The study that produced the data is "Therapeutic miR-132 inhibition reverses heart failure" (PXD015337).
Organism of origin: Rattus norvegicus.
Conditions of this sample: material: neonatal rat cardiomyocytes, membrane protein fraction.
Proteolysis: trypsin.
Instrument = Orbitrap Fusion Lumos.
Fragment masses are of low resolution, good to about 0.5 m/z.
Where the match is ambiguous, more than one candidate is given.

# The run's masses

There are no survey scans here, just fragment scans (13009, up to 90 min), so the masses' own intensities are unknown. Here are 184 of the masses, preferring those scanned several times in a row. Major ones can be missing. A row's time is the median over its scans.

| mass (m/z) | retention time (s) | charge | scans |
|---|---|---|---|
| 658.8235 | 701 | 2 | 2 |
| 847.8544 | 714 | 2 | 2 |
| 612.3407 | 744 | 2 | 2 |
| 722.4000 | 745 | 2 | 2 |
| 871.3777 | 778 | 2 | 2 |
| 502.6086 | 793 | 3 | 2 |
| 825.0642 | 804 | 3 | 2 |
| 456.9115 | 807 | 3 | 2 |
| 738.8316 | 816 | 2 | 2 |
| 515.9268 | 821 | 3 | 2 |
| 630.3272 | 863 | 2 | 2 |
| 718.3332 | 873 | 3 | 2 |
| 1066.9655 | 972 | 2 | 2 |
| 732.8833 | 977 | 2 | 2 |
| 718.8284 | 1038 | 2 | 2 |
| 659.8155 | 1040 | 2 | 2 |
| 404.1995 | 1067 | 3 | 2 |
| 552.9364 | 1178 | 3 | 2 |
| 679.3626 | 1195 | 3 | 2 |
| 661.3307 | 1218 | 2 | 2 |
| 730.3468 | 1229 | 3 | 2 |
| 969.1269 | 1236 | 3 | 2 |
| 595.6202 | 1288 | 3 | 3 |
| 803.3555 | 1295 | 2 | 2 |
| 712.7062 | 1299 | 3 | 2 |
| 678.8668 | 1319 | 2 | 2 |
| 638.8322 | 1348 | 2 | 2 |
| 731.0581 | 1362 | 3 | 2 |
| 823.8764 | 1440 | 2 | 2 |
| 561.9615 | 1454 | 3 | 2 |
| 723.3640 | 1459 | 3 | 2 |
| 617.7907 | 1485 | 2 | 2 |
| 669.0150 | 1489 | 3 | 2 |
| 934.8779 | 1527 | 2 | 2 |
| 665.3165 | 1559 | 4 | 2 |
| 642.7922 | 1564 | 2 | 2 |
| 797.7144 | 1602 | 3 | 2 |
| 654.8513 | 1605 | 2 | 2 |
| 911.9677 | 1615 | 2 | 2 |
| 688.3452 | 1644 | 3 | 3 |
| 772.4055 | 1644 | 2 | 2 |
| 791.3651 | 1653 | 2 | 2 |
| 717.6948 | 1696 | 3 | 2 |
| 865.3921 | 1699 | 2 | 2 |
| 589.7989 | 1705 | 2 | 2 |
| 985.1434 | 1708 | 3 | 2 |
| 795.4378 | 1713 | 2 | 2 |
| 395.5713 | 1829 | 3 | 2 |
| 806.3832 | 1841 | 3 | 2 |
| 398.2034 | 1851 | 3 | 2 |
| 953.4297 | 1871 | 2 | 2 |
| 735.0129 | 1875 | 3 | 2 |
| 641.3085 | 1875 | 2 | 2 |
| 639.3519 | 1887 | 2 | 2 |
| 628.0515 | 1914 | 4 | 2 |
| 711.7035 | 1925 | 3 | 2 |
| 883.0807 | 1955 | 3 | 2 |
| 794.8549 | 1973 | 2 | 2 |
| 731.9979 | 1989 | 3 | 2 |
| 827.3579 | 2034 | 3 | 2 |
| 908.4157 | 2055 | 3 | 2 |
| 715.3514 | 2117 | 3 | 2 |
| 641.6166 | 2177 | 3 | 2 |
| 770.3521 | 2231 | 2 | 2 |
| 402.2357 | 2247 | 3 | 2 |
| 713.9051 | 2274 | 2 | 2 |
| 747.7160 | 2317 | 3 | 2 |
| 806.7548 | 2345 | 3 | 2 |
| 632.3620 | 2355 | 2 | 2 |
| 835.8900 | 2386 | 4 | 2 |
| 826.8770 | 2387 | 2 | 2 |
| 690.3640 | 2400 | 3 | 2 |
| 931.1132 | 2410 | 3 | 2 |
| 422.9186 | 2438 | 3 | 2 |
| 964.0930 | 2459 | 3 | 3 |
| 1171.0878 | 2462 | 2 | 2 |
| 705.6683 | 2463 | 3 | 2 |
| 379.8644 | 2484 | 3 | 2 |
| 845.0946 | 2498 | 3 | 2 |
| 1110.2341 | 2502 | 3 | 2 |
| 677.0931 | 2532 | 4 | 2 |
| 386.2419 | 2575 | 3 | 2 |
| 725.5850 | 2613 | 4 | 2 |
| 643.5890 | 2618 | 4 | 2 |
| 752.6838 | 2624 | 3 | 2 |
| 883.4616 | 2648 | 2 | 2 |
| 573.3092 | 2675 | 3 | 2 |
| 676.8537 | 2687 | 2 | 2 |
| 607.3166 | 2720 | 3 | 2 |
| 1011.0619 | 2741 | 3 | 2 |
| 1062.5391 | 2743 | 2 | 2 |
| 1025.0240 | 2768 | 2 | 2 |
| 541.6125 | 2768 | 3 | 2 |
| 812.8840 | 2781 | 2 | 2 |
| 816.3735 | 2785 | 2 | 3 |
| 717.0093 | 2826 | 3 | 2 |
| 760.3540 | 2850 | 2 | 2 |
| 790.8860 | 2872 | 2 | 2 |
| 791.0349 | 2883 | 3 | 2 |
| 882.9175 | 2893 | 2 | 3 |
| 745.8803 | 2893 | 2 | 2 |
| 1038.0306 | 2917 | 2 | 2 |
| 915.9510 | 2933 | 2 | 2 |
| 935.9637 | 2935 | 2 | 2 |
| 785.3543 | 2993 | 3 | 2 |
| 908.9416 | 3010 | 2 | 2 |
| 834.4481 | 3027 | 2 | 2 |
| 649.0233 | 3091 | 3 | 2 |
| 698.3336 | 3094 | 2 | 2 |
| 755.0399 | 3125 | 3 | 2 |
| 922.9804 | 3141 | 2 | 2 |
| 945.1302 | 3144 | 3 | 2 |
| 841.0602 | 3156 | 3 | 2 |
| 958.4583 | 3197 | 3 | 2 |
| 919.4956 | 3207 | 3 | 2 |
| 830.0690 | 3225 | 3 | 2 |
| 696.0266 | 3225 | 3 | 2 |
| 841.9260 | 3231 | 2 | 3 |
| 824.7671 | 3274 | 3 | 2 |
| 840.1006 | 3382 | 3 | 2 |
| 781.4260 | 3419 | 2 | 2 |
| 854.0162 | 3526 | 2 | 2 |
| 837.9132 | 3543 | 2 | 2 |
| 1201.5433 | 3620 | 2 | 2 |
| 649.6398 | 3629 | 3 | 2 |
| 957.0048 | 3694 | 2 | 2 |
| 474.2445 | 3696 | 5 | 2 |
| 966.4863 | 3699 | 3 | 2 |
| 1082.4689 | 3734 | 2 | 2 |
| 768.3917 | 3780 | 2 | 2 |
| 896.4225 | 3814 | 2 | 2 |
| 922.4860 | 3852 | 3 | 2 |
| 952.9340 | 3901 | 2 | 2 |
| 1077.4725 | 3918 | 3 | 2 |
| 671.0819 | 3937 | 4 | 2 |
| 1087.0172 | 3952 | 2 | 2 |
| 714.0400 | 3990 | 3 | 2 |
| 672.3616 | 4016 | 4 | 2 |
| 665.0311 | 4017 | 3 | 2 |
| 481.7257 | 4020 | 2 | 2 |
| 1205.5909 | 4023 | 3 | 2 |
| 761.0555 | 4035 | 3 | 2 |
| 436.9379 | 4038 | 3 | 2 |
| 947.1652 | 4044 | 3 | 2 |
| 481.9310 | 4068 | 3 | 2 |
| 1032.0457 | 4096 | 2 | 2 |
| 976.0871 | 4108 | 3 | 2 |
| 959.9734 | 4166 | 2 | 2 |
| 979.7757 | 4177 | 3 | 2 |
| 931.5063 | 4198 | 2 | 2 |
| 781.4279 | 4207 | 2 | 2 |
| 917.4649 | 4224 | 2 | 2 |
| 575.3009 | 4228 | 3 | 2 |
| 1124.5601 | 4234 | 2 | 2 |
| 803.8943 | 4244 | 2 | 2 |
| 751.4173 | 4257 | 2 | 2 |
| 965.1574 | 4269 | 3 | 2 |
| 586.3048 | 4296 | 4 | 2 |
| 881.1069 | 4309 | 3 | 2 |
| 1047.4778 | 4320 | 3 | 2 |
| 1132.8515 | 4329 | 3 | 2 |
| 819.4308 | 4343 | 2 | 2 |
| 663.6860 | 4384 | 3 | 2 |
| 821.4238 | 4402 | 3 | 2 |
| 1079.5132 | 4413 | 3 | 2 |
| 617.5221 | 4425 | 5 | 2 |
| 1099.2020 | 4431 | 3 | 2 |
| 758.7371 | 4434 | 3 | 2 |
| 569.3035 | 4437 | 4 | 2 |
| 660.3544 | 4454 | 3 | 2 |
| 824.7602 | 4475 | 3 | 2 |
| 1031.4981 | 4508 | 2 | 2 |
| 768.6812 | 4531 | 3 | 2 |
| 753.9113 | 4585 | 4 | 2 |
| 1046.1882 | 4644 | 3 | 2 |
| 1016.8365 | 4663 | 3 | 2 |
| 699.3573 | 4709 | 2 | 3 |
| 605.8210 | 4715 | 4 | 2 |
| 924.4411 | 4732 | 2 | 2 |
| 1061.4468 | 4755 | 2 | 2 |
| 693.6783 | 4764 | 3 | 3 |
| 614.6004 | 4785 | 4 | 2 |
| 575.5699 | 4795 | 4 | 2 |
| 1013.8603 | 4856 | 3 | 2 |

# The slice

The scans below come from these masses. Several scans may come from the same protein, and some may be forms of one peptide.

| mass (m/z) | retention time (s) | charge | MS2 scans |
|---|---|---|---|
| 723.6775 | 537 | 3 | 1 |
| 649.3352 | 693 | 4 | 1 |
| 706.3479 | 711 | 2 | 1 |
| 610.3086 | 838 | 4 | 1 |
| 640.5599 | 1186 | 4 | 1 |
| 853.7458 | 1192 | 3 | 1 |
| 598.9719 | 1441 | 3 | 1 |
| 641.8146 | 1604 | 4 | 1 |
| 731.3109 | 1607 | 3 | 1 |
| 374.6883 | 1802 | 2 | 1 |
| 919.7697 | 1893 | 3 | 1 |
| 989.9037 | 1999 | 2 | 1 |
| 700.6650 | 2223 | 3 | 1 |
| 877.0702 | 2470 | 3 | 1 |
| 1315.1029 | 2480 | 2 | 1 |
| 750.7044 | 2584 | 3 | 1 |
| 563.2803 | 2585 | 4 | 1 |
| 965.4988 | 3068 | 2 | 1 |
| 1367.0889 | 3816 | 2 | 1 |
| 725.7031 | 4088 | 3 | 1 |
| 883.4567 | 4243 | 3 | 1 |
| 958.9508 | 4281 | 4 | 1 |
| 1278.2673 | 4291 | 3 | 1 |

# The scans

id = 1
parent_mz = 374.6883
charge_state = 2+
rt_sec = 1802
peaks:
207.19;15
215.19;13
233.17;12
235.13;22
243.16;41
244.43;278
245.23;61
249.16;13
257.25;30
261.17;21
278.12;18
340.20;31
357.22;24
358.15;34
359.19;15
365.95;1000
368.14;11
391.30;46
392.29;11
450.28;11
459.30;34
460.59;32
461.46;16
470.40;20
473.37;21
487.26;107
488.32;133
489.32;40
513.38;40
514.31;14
Call: GADLMNK
Confidence: tentative, 60%
Next best: something else (tentative, 40%)
What each peak is: 243.16 y2-H2O, 261.17 y2, 357.22 b4, 365.95 p-H2O 2+, 470.40 b5-H2O, 487.26 y4-H2O, 488.32 b5, 489.32 b5 13C

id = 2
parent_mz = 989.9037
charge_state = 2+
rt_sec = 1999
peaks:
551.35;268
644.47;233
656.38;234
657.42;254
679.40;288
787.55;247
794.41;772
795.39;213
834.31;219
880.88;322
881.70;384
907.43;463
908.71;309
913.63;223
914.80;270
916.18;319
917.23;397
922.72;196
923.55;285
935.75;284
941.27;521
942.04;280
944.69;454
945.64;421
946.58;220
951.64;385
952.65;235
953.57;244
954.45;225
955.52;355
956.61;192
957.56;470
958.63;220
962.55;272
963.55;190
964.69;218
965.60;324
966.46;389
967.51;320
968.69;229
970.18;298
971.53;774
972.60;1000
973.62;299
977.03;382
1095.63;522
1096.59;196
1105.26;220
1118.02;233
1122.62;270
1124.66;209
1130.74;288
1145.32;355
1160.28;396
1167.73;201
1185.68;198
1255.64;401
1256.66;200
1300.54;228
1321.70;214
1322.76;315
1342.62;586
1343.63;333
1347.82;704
Call: YLEC[+57.0215]ASC[+57.0215]TSLDQSC[+57.0215]ER
Confidence: confident, 99%
What each peak is: 551.35 y4, 679.40 y5, 787.55 y13 2+, 794.41 y6, 795.39 y6 13C, 907.43 y7, 908.71 y15 2+, 1095.63 y9, 1096.59 y9 13C, 1185.68 b10, 1255.64 y10, 1256.66 y10 13C, 1300.54 b11, 1342.62 y11, 1343.63 y11 13C

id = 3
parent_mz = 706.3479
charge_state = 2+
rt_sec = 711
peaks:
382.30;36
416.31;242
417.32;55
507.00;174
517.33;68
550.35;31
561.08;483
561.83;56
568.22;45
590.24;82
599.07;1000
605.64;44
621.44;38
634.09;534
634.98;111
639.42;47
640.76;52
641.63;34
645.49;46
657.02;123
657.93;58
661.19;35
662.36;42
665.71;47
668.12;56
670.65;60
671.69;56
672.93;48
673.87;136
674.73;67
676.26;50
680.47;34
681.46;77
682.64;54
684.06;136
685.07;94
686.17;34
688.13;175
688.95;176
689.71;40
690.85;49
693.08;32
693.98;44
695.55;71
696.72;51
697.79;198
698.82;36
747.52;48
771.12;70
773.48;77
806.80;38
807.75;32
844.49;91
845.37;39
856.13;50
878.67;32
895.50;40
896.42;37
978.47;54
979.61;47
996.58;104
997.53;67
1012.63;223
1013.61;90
Call: GSAPSPAAQQTPGSR
Confidence: confident, 99%
What each peak is: 382.30 b5-H2O, 416.31 y4, 417.32 y4 13C, 507.00 y10 2+, 517.33 y5, 599.07 y12 2+, 621.44 b8-H2O, 639.42 b8, 645.49 y6, 773.48 y7, 844.49 y8, 845.37 y8 13C, 895.50 b10, 978.47 b11-H2O, 996.58 b11, 997.53 b11 13C, 1012.63 y10, 1013.61 y10 13C

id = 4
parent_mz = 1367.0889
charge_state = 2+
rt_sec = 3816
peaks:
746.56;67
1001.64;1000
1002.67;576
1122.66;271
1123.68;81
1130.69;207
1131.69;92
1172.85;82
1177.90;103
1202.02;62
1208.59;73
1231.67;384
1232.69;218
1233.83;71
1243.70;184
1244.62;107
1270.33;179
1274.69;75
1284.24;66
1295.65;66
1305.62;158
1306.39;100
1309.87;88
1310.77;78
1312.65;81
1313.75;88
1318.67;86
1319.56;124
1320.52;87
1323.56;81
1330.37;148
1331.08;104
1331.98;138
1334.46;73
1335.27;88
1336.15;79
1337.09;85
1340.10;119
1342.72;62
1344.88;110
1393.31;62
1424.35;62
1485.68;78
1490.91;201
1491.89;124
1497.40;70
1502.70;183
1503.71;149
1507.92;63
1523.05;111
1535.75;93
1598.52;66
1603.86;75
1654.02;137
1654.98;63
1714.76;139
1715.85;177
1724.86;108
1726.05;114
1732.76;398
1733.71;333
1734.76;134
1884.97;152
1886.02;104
Call: MTEQPMMC[+57.0215]AYC[+57.0215]VTEPSAGSDVAGIK
Confidence: fairly confident, 90%
What each peak is: 746.56 y8, 1001.64 y11, 1002.67 y11 13C, 1122.66 y21 2+, 1130.69 y12, 1131.69 y12 13C, 1231.67 y13, 1232.69 y13 13C, 1243.70 b10, 1244.62 b10 13C, 1313.75 y14-NH3, 1485.68 b12-NH3, 1490.91 y15, 1491.89 y15 13C, 1502.70 b12, 1503.71 b12 13C, 1603.86 b13, 1654.02 y16, 1654.98 y16 13C, 1714.76 b14-H2O, 1724.86 y17, 1726.05 y17 13C, 1732.76 b14, 1733.71 b14 13C, 1884.97 y18, 1886.02 y18 13C

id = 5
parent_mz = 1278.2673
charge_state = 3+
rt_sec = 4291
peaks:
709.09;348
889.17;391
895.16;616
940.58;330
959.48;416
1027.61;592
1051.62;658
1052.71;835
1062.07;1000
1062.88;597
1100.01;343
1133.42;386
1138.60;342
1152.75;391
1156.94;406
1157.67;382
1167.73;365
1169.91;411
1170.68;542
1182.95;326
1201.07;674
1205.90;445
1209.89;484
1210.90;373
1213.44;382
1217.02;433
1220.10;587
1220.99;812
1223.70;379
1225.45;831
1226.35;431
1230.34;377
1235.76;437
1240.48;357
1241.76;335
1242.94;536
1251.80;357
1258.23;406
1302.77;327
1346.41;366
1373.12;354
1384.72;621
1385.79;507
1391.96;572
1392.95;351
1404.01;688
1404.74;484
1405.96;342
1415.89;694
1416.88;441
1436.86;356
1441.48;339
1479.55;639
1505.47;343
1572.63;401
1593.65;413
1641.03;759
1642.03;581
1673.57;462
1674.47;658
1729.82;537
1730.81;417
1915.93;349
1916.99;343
Call: SPRPDASIVQHINPFEEGETEDDLESSYSDVTIR
Confidence: fairly confident, 90%
What each peak is: 895.16 b16 2+, 940.58 y8, 959.48 b17 2+, 1027.61 y9, 1051.62 b10, 1052.71 b19 2+, 1167.73 b21 2+, 1170.68 b11-H2O, 1209.89 y21 2+, 1225.45 b22 2+, 1384.72 y12, 1385.79 y12 13C, 1391.96 y24 2+, 1404.01 b25 2+, 1415.89 b13, 1416.88 b13 13C, 1505.47 y26 2+, 1641.03 y29 2+, 1673.57 b30 2+, 1729.82 y15, 1730.81 y15 13C, 1915.93 y17, 1916.99 y17 13C

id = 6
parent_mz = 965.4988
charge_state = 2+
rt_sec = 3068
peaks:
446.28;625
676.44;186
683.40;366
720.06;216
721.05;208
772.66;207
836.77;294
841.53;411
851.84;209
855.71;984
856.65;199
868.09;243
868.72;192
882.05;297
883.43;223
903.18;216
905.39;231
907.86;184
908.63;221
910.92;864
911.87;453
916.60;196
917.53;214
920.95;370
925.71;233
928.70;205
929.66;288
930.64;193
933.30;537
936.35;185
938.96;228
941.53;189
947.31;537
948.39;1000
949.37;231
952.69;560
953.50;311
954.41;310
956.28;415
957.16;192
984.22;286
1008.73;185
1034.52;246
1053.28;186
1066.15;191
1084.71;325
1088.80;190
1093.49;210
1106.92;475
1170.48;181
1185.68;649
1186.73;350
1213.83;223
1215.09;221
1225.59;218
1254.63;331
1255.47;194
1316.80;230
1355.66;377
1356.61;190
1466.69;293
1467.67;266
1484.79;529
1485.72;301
Call: NLFDVQENEPQKLVEK
Confidence: fairly confident, 90%
What each peak is: 841.53 y7, 908.63 y15 2+, 956.28 p-H2O 2+, 1084.71 y9, 1213.83 y10

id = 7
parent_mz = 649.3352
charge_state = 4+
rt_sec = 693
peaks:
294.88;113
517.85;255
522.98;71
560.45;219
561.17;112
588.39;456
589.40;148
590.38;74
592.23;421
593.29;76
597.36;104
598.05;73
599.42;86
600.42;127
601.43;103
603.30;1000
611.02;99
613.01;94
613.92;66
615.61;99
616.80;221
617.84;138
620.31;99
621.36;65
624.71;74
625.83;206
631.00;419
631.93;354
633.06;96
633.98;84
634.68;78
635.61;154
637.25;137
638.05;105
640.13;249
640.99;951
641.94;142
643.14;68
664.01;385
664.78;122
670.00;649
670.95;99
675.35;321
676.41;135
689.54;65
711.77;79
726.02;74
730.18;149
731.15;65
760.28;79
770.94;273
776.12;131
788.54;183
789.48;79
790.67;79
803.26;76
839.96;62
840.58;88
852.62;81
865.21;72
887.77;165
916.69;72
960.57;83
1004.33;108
Call: RSTRLEQHSQQAQQQLSPATSGR
Confidence: fairly confident, 90%
What each peak is: 294.88 y6 2+, 517.85 b13 3+, 522.98 y10 2+, 588.39 y6, 589.40 y6 13C, 603.30 b15 3+, 640.99 b16 3+, 670.00 b17 3+, 675.35 y7, 776.12 b13 2+, 788.54 y8, 789.48 y8 13C, 839.96 b14 2+, 916.69 y9, 960.57 b16 2+, 1004.33 b17 2+

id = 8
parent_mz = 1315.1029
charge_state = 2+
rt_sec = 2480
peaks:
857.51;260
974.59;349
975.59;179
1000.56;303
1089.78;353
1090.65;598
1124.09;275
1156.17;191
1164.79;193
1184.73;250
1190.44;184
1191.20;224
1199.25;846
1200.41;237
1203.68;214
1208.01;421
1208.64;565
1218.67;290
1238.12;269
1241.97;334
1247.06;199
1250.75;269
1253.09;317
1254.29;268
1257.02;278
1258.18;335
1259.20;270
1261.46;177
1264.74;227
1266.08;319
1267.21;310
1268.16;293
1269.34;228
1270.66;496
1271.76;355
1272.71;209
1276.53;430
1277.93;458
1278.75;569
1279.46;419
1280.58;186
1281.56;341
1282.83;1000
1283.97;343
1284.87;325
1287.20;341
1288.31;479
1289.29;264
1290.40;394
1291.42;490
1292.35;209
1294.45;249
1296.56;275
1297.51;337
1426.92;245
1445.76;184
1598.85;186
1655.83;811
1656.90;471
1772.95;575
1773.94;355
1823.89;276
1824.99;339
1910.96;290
Call: TMKETQSPAPLQNSSGDPAEEESPV
Confidence: fairly confident, 90%
What each peak is: 857.51 y8, 974.59 b9, 975.59 b9 13C, 1164.79 b22 2+, 1184.73 b11, 1199.25 y23 2+, 1203.68 y12, 1264.74 y24 2+, 1426.92 b13, 1445.76 y14, 1655.83 y16, 1656.90 y16 13C, 1772.95 b17, 1773.94 b17 13C, 1823.89 y18, 1824.99 y18 13C, 1910.96 y19

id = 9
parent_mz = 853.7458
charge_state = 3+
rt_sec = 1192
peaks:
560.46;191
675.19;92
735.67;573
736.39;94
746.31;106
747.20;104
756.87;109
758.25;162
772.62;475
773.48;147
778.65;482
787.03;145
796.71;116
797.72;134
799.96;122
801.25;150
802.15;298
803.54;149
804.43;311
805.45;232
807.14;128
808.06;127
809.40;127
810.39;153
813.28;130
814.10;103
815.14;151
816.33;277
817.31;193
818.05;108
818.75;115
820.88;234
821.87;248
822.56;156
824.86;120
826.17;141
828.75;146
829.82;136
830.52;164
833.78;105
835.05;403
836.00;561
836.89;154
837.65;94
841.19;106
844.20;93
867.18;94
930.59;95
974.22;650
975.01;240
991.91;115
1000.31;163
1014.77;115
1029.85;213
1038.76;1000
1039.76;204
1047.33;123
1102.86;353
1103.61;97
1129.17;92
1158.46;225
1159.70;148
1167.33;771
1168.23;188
Call: LIEKESQESLRSPEEEDQEAGR
Confidence: confident, 99%
What each peak is: 560.46 y5, 675.19 y6, 735.67 y19 3+, 778.65 y20 3+, 802.15 y14 2+, 804.43 y7, 930.59 y16 2+, 974.22 y17 2+, 1038.76 y18 2+, 1102.86 y19 2+, 1129.17 b19 2+, 1167.33 y20 2+

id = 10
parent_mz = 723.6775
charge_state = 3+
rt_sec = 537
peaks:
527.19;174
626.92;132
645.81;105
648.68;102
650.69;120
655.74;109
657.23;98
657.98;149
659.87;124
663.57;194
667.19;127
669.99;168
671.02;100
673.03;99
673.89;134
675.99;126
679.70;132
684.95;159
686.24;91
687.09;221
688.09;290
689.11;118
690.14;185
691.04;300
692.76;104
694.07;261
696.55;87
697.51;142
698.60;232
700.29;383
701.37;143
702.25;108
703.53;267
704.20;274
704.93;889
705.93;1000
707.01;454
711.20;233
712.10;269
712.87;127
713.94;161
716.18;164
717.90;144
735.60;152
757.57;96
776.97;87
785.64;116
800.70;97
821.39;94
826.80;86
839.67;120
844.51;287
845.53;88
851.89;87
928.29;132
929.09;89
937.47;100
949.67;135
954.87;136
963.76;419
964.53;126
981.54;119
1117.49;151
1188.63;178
Call: VAREEDSGSGEAHSASVQGAPK
Confidence: fairly confident, 90%
What each peak is: 663.57 y14 2+ or b13 2+, 686.24 y7, 700.29 b6, 701.37 b6 13C, 717.90 p-H2O 3+, 735.60 y16 2+, 757.57 y8, 844.51 y9 or b8, 928.29 b19 2+, 963.76 b20 2+, 981.54 y10, 1117.49 b11, 1188.63 b12

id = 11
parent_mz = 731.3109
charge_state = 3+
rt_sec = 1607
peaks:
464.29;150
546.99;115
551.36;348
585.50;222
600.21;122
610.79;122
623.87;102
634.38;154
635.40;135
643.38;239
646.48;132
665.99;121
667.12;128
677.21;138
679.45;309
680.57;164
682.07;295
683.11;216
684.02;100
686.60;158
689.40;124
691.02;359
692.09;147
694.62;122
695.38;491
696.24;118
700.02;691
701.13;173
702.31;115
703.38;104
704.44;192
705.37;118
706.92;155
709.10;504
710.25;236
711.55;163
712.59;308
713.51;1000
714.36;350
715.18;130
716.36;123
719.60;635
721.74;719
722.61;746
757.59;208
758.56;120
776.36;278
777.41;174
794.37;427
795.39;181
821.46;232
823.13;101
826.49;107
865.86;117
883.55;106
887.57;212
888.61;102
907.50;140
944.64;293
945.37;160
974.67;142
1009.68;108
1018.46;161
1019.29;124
Against scan 2, the neutral mass is about 213.12 Da heavier. Shared peaks include that scan's y4, y5, y6 and y7.
Call: GRYLEC[+57.0215]ASC[+57.0215]TSLDQSC[+57.0215]ER
Confidence: confident, 99%
What each peak is: 464.29 y3, 551.36 y4, 643.38 b11 2+, 679.45 y5, 680.57 y5 13C, 691.02 b12-H2O 2+, 700.02 b12 2+, 712.59 y17 3+, 757.59 b13 2+, 794.37 y6, 795.39 y6 13C, 821.46 b14 2+, 907.50 y7, 1009.68 b17 2+

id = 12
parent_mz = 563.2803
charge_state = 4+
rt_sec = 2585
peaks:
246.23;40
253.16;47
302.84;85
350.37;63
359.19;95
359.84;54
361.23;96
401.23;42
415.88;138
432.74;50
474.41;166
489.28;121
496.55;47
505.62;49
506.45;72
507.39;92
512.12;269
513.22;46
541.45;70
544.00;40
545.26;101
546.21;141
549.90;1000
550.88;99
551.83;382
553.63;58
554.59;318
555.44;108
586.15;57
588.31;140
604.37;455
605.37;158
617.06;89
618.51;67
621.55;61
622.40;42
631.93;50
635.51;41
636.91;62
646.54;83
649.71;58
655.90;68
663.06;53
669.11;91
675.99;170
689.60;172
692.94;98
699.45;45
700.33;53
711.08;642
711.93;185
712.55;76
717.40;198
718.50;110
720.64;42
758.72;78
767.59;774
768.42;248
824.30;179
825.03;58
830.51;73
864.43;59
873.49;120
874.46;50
Call: GKRAEDGSVIDYELIDQDAR
Confidence: confident, 99%
What each peak is: 246.23 y2, 302.84 y5 2+, 359.19 y6 2+, 361.23 y3, 415.88 y7 2+, 474.41 b13 3+, 489.28 y4, 507.39 b10 2+, 512.12 b14 3+, 549.90 b15 3+, 588.31 b16 3+, 604.37 y5, 605.37 y5 13C, 646.54 b12 2+, 675.99 y11 2+, 692.94 b19 3+, 699.45 y6-H2O, 700.33 y6-NH3, 711.08 b13 2+, 717.40 y6, 718.50 y6 13C, 767.59 b14 2+, 824.30 b15 2+, 830.51 y7

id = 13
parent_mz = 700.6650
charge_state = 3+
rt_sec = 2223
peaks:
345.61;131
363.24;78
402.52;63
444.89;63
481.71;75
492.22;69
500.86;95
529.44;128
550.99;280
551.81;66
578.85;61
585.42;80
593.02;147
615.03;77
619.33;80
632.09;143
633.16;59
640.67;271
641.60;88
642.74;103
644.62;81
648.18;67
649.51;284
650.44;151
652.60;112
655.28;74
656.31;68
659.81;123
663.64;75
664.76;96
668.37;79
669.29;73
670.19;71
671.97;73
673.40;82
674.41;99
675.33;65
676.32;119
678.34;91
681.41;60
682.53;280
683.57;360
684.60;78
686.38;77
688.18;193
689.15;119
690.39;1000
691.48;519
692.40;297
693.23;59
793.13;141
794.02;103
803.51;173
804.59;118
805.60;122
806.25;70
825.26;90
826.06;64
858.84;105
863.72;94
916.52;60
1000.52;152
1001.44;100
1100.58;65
Call: GDFTAHENQPSLLPTGC[+57.0215]QK
Confidence: confident, 99%
What each peak is: 402.52 y7 2+, 500.86 b9 2+, 550.99 y10 2+, 593.02 b11 2+, 615.03 y11 2+, 649.51 b12 2+, 671.97 y12 2+, 673.40 y6-NH3, 690.39 y6, 691.48 y6 13C, 803.51 y7, 916.52 y8, 1000.52 b9, 1001.44 b9 13C, 1100.58 y10

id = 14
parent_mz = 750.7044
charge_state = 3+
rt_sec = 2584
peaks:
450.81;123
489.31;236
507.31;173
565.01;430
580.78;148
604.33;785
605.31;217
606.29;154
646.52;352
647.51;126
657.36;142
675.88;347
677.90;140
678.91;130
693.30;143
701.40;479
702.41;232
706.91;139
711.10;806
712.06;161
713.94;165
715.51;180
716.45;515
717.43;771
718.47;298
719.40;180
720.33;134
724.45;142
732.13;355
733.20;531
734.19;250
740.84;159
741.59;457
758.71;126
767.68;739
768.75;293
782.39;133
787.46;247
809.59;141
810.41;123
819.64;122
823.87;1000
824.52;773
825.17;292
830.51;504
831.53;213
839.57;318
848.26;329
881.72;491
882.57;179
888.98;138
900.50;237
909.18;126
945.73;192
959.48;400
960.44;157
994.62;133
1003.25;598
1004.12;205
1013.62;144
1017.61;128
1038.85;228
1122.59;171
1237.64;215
Same neutral mass as scan 12, at another charge and at about the same time. Recurring here: scan 12's b13 2+, b14 2+, b15 2+, y4, y5, y6, y7 and y11 2+.
Call: GKRAEDGSVIDYELIDQDAR
Confidence: confident, 99%
What each peak is: 450.81 b9 2+, 489.31 y4, 507.31 b10 2+, 565.01 b11 2+, 604.33 y5, 605.31 y5 13C, 646.52 b12 2+, 657.36 b6, 675.88 y11 2+, 711.10 b13 2+, 717.43 y6, 718.47 y6 13C, 732.13 y19 3+, 767.68 b14 2+, 823.87 b15 2+, 830.51 y7, 831.53 y7 13C, 881.72 b16 2+, 900.50 b9, 945.73 b17 2+, 959.48 y8, 960.44 y8 13C, 1003.25 b18 2+, 1013.62 b10, 1038.85 b19 2+, 1122.59 y9, 1237.64 y10

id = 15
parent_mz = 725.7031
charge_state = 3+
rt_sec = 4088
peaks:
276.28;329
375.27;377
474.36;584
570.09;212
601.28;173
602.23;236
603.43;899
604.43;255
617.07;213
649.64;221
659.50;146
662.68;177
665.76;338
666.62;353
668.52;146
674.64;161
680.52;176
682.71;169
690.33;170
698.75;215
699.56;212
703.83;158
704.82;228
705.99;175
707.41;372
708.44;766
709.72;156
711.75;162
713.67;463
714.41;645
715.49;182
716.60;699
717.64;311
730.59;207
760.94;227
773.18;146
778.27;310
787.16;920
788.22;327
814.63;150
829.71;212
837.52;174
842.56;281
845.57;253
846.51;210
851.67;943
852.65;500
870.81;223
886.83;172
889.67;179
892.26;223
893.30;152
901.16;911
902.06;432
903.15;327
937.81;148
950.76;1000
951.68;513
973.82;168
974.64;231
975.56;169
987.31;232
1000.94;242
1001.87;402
Call: TTVLREWEDAEELEVVTR
Confidence: confident, 99%
What each peak is: 276.28 y2, 375.27 y3, 474.36 y4, 601.28 b10 2+, 603.43 y5, 604.43 y5 13C, 665.76 b11 2+, 716.60 y6, 717.64 y6 13C, 730.59 b12 2+, 787.16 b13 2+, 842.56 b14-H2O 2+, 845.57 y7, 851.67 b14 2+, 901.16 b15 2+, 937.81 y15 2+, 950.76 b16 2+, 974.64 y8, 975.56 y8 13C, 987.31 y16 2+

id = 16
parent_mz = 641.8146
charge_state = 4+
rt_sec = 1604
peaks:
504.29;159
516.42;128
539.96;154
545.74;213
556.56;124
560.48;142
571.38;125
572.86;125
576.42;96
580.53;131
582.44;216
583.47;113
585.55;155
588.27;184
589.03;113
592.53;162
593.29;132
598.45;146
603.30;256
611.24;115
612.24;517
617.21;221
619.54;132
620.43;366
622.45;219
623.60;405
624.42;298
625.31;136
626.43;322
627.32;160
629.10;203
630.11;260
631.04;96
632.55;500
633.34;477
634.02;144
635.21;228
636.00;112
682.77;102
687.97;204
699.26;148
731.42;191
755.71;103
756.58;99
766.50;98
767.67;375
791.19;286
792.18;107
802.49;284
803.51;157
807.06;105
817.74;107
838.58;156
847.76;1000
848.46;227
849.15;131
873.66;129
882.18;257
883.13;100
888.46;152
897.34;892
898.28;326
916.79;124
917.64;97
Call: HHSENQSLDRVTETQAQVDELK
Confidence: confident, 99%
What each peak is: 504.29 y4, 603.30 y5, 612.24 b16 3+, 731.42 y6, 767.67 b13 2+, 802.49 y7, 803.51 y7 13C, 882.18 b15 2+, 916.79 y16 2+

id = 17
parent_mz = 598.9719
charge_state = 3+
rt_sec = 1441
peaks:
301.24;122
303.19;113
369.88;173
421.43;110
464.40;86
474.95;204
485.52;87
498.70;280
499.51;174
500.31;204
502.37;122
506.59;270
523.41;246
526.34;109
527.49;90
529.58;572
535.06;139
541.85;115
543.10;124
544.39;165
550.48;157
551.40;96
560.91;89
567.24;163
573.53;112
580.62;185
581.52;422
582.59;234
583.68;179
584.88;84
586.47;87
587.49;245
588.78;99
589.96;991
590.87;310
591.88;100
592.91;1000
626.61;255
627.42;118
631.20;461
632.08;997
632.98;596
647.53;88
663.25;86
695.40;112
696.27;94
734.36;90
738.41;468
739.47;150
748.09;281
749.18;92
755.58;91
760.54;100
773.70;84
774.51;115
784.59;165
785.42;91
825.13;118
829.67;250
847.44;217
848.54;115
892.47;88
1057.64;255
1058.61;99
Call: HYKDGHPITDELLEK
Confidence: confident, 99%
What each peak is: 301.24 b2 or b5 2+, 369.88 b6 2+, 474.95 b8 2+, 502.37 y4, 526.34 b4-H2O, 529.58 y9 2+, 544.39 b4, 592.91 p-H2O 3+, 626.61 y11 2+, 631.20 y5, 647.53 b11 2+, 738.41 b6, 739.47 b6 13C, 748.09 y13 2+, 760.54 b13 2+, 825.13 b14 2+, 829.67 y14 2+, 847.44 y7, 848.54 y7 13C, 1057.64 y9, 1058.61 y9 13C

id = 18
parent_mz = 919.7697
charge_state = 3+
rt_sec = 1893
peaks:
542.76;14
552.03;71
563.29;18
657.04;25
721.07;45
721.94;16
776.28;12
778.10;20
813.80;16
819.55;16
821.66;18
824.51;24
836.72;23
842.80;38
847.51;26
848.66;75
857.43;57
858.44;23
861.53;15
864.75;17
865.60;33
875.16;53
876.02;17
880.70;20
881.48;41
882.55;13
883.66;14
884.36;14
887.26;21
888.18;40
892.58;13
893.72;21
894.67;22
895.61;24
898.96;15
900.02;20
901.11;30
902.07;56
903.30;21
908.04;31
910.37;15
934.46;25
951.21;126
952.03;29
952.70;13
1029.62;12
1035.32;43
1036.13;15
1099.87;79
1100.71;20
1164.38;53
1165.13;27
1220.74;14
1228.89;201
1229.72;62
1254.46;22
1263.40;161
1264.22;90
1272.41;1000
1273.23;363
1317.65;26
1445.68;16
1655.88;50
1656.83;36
Against scan 8, the neutral mass is about 128.10 Da heavier. Recurring here: that scan's y8 and y16. Shifted by that mass, divided by the ion's charge: that scan's b22 2+ to 1228.89 (b23 2+ here).
Call: KTMKETQSPAPLQNSSGDPAEEESPV
Confidence: confident, 99%
What each peak is: 552.03 b10 2+, 657.04 b12 2+, 721.07 b13 2+, 778.10 b14 2+, 847.51 b7, 857.43 y8, 858.44 y8 13C, 893.72 b17 2+, 934.46 b8, 951.21 b18 2+, 1035.32 b20 2+, 1099.87 b21 2+, 1164.38 b22 2+, 1228.89 b23 2+, 1263.40 b24-H2O 2+, 1272.41 b24 2+, 1317.65 y13, 1655.88 y16, 1656.83 y16 13C

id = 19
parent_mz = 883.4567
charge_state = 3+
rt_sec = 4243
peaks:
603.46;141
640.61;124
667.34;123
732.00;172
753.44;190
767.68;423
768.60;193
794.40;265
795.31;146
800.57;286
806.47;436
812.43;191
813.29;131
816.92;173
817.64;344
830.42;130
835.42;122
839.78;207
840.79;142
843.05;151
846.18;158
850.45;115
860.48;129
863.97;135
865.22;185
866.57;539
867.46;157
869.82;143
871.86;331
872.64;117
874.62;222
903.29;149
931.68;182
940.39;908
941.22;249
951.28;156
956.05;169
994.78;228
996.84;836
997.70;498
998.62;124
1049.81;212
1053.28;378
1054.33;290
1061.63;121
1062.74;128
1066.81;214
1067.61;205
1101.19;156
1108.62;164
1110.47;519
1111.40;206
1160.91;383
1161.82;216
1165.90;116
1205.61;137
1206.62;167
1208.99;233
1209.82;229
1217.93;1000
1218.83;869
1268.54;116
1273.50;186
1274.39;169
Call: LTNTNLLFVVAEKPLC[+57.0215]SQC[+57.0215]EVGR
Confidence: confident, 99%
What each peak is: 667.34 y11 2+, 732.00 y12 2+, 753.44 b7-NH3, 767.68 y13 2+, 816.92 y14 2+, 835.42 y7, 866.57 y15 2+, 940.39 y16 2+, 951.28 b17 2+, 996.84 y17 2+, 1053.28 y18 2+, 1108.62 y9, 1110.47 y19 2+, 1160.91 y20 2+, 1205.61 y10, 1217.93 y21 2+

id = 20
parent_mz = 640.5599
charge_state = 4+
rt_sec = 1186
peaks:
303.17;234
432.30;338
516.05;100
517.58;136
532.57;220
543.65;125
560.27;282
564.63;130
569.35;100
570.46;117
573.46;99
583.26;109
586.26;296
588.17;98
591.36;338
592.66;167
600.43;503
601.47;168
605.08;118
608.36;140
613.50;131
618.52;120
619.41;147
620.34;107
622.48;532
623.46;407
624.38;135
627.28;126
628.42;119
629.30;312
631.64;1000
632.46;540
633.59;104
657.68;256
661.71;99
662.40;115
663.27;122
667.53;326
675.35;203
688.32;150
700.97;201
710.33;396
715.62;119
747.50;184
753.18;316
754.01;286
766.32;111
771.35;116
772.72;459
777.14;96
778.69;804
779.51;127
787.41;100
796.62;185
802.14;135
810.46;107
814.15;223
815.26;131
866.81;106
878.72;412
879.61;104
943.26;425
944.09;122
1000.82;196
The same neutral mass as scan 9, at another charge and at about the same time. Shared peaks include scan 9's y5, y6, y14 2+ and y20 3+.
Call: LIEKESQESLRSPEEEDQEAGR
Confidence: confident, 99%
What each peak is: 303.17 y3, 432.30 y4, 560.27 y5, 613.50 b5, 629.30 b16 3+, 657.68 b11 2+, 667.53 b17 3+, 675.35 y6, 700.97 b12 2+, 710.33 b18 3+, 753.18 b19 3+, 778.69 y20 3+, 802.14 y14 2+, 814.15 b14 2+, 878.72 b15 2+, 943.26 b16 2+, 1000.82 b17 2+

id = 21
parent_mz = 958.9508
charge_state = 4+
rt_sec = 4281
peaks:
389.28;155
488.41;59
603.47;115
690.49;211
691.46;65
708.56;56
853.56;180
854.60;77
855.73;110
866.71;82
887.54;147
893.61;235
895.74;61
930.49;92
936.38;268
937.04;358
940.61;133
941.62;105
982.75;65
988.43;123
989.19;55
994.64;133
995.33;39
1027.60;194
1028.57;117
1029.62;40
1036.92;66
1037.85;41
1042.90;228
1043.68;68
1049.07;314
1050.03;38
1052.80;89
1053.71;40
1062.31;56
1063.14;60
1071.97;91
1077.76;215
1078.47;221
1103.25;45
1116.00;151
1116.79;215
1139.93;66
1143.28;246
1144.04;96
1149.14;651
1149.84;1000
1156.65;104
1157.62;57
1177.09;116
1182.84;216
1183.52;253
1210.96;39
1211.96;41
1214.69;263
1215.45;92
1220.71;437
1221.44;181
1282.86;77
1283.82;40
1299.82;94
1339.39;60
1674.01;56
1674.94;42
Same neutral mass as scan 5, at another charge and at about the same time. The peaks in common include scan 5's b19 2+, y8 and y9.
Call: SPRPDASIVQHINPFEEGETEDDLESSYSDVTIR
Confidence: fairly confident, 90%
What each peak is: 389.28 y3, 488.41 y4, 603.47 y5, 690.49 y6, 691.46 y6 13C, 708.56 b13 2+, 853.56 y7, 854.60 y7 13C, 855.73 b23 3+, 936.38 b25 3+, 940.61 y8, 988.43 b18 2+ or b27-H2O 3+, 1027.60 y9, 1028.57 y9 13C, 1052.80 b19 2+, 1077.76 b29 3+, 1103.25 b20 2+, 1116.00 b30 3+, 1149.14 b31 3+, 1156.65 y10, 1157.62 y10 13C, 1182.84 b32 3+, 1220.71 b33 3+, 1282.86 b23 2+, 1339.39 b24 2+

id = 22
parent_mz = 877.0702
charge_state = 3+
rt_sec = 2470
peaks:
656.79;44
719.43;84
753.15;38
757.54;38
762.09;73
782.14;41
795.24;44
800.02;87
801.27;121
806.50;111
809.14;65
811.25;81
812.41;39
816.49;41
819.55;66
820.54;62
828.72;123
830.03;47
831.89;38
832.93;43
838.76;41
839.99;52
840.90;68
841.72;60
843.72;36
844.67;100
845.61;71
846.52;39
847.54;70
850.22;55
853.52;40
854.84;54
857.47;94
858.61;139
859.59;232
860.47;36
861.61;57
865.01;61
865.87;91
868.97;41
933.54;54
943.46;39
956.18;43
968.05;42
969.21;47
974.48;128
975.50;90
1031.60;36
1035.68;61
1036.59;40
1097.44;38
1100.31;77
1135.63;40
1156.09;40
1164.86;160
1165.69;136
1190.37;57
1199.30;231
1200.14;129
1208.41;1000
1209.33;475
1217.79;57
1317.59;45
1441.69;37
Same neutral mass as scan 8, at another charge and at about the same time. Shared peaks include that scan's b9, b22 2+ and y8.
Call: TMKETQSPAPLQNSSGDPAEEESPV
Confidence: confident, 99%
What each peak is: 719.43 b6, 757.54 b14 2+, 801.27 b15 2+, 806.50 b7, 857.47 y8, 974.48 b9, 975.50 b9 13C, 1035.68 b20 2+, 1100.31 b21 2+, 1164.86 b22 2+, 1199.30 y23 2+ or b23-H2O 2+, 1208.41 b23 2+, 1317.59 y13

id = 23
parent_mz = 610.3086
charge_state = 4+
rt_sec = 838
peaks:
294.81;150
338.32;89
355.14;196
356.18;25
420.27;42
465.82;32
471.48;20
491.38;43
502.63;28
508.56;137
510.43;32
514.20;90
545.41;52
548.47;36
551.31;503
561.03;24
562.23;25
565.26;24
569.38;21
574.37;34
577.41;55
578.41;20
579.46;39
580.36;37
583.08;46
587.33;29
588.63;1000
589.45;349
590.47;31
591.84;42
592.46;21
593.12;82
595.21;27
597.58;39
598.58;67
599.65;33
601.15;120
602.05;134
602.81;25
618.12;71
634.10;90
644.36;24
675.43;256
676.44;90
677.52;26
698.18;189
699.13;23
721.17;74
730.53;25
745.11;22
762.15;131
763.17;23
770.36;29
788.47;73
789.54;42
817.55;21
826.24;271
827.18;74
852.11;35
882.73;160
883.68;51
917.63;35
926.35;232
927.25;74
Compared with scan 7, this peptide measures about 156.11 Da lighter. The peaks in common include scan 7's y7 and y8. Moved by the same mass, divided by the ion's charge: scan 7's b13 2+ to 698.18 (b12 2+ here), b14 2+ to 762.15 (b13 2+ here), b15 3+ to 551.31 (b14 3+ here), b16 2+ to 882.73 (b15 2+ here).
Call: STRLEQHSQQAQQQLSPATSGR
Confidence: confident, 99%
What each peak is: 338.32 y7 2+, 420.27 y4, 491.38 y5, 508.56 b13 3+, 551.31 b14 3+, 588.63 y6 or b15 3+, 634.10 b11 2+, 675.43 y7, 676.44 y7 13C, 698.18 b12 2+, 762.15 b13 2+, 788.47 y8, 789.54 y8 13C, 826.24 b14 2+, 882.73 b15 2+, 926.35 b16 2+ or y17 2+

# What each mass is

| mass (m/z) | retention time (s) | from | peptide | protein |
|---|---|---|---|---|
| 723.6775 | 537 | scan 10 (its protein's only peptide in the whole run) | VAREEDSGSGEAHSASVQGAPK | Washc1 (rests on one peptide) |
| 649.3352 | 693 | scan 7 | RSTRLEQHSQQAQQQLSPATSGR | Tor1aip1 |
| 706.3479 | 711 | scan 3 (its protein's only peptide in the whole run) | GSAPSPAAQQTPGSR | Tpcn1 (rests on one peptide) |
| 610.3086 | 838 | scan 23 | STRLEQHSQQAQQQLSPATSGR | Tor1aip1 |
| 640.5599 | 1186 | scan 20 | LIEKESQESLRSPEEEDQEAGR | Nes |
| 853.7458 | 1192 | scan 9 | LIEKESQESLRSPEEEDQEAGR | Nes |
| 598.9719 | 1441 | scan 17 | HYKDGHPITDELLEK | Nln |
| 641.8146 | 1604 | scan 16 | HHSENQSLDRVTETQAQVDELK | Vamp7 |
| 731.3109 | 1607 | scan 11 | GRYLEC[+57.0215]ASC[+57.0215]TSLDQSC[+57.0215]ER | Plaur |
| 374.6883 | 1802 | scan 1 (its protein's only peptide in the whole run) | GADLMNK (uncertain) | Tbc1d5, if the peptide is right (rests on one peptide) |
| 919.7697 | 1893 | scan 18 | KTMKETQSPAPLQNSSGDPAEEESPV | Slc16a1 |
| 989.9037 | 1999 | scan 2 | YLEC[+57.0215]ASC[+57.0215]TSLDQSC[+57.0215]ER | Plaur |
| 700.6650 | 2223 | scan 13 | GDFTAHENQPSLLPTGC[+57.0215]QK | Tor1aip1 |
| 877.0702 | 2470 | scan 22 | TMKETQSPAPLQNSSGDPAEEESPV | Slc16a1 |
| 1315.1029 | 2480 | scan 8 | TMKETQSPAPLQNSSGDPAEEESPV | Slc16a1 |
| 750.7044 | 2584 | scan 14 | GKRAEDGSVIDYELIDQDAR | Anxa2 |
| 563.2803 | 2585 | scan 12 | GKRAEDGSVIDYELIDQDAR | Anxa2 |
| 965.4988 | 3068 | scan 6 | NLFDVQENEPQKLVEK | Cacna2d2 |
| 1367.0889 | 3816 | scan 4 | MTEQPMMC[+57.0215]AYC[+57.0215]VTEPSAGSDVAGIK | Acadm |
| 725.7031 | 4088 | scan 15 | TTVLREWEDAEELEVVTR | Plaur |
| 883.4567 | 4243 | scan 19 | LTNTNLLFVVAEKPLC[+57.0215]SQC[+57.0215]EVGR | Cacna2d2 |
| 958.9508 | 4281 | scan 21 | SPRPDASIVQHINPFEEGETEDDLESSYSDVTIR | Tor1aip1 |
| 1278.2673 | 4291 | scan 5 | SPRPDASIVQHINPFEEGETEDDLESSYSDVTIR | Tor1aip1 |

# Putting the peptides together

- Scans 2, 11 and 15: 3 peptides of Urokinase plasminogen activator surface receptor (Plaur, P49616). These scans cover residues 50-67 and 115-132 of its 328 residues.
- Scans 5, 7, 13, 21 and 23: 4 peptides of Torsin-1A-interacting protein 1 (Tor1aip1, Q5PQX1). These scans cover residues 126-148, 203-236 and 268-286 of its 583 residues.
- Scans 6 and 19: 2 peptides of Voltage-dependent calcium channel subunit alpha-2/delta-2 (Cacna2d2, Q8CFG6). These scans cover residues 106-121 and 1051-1073 of its 1157 residues.
- Scans 8, 18 and 22: 2 peptides of Monocarboxylate transporter 1 (Slc16a1, P53987). These scans cover residues 469-494 of its 494 residues.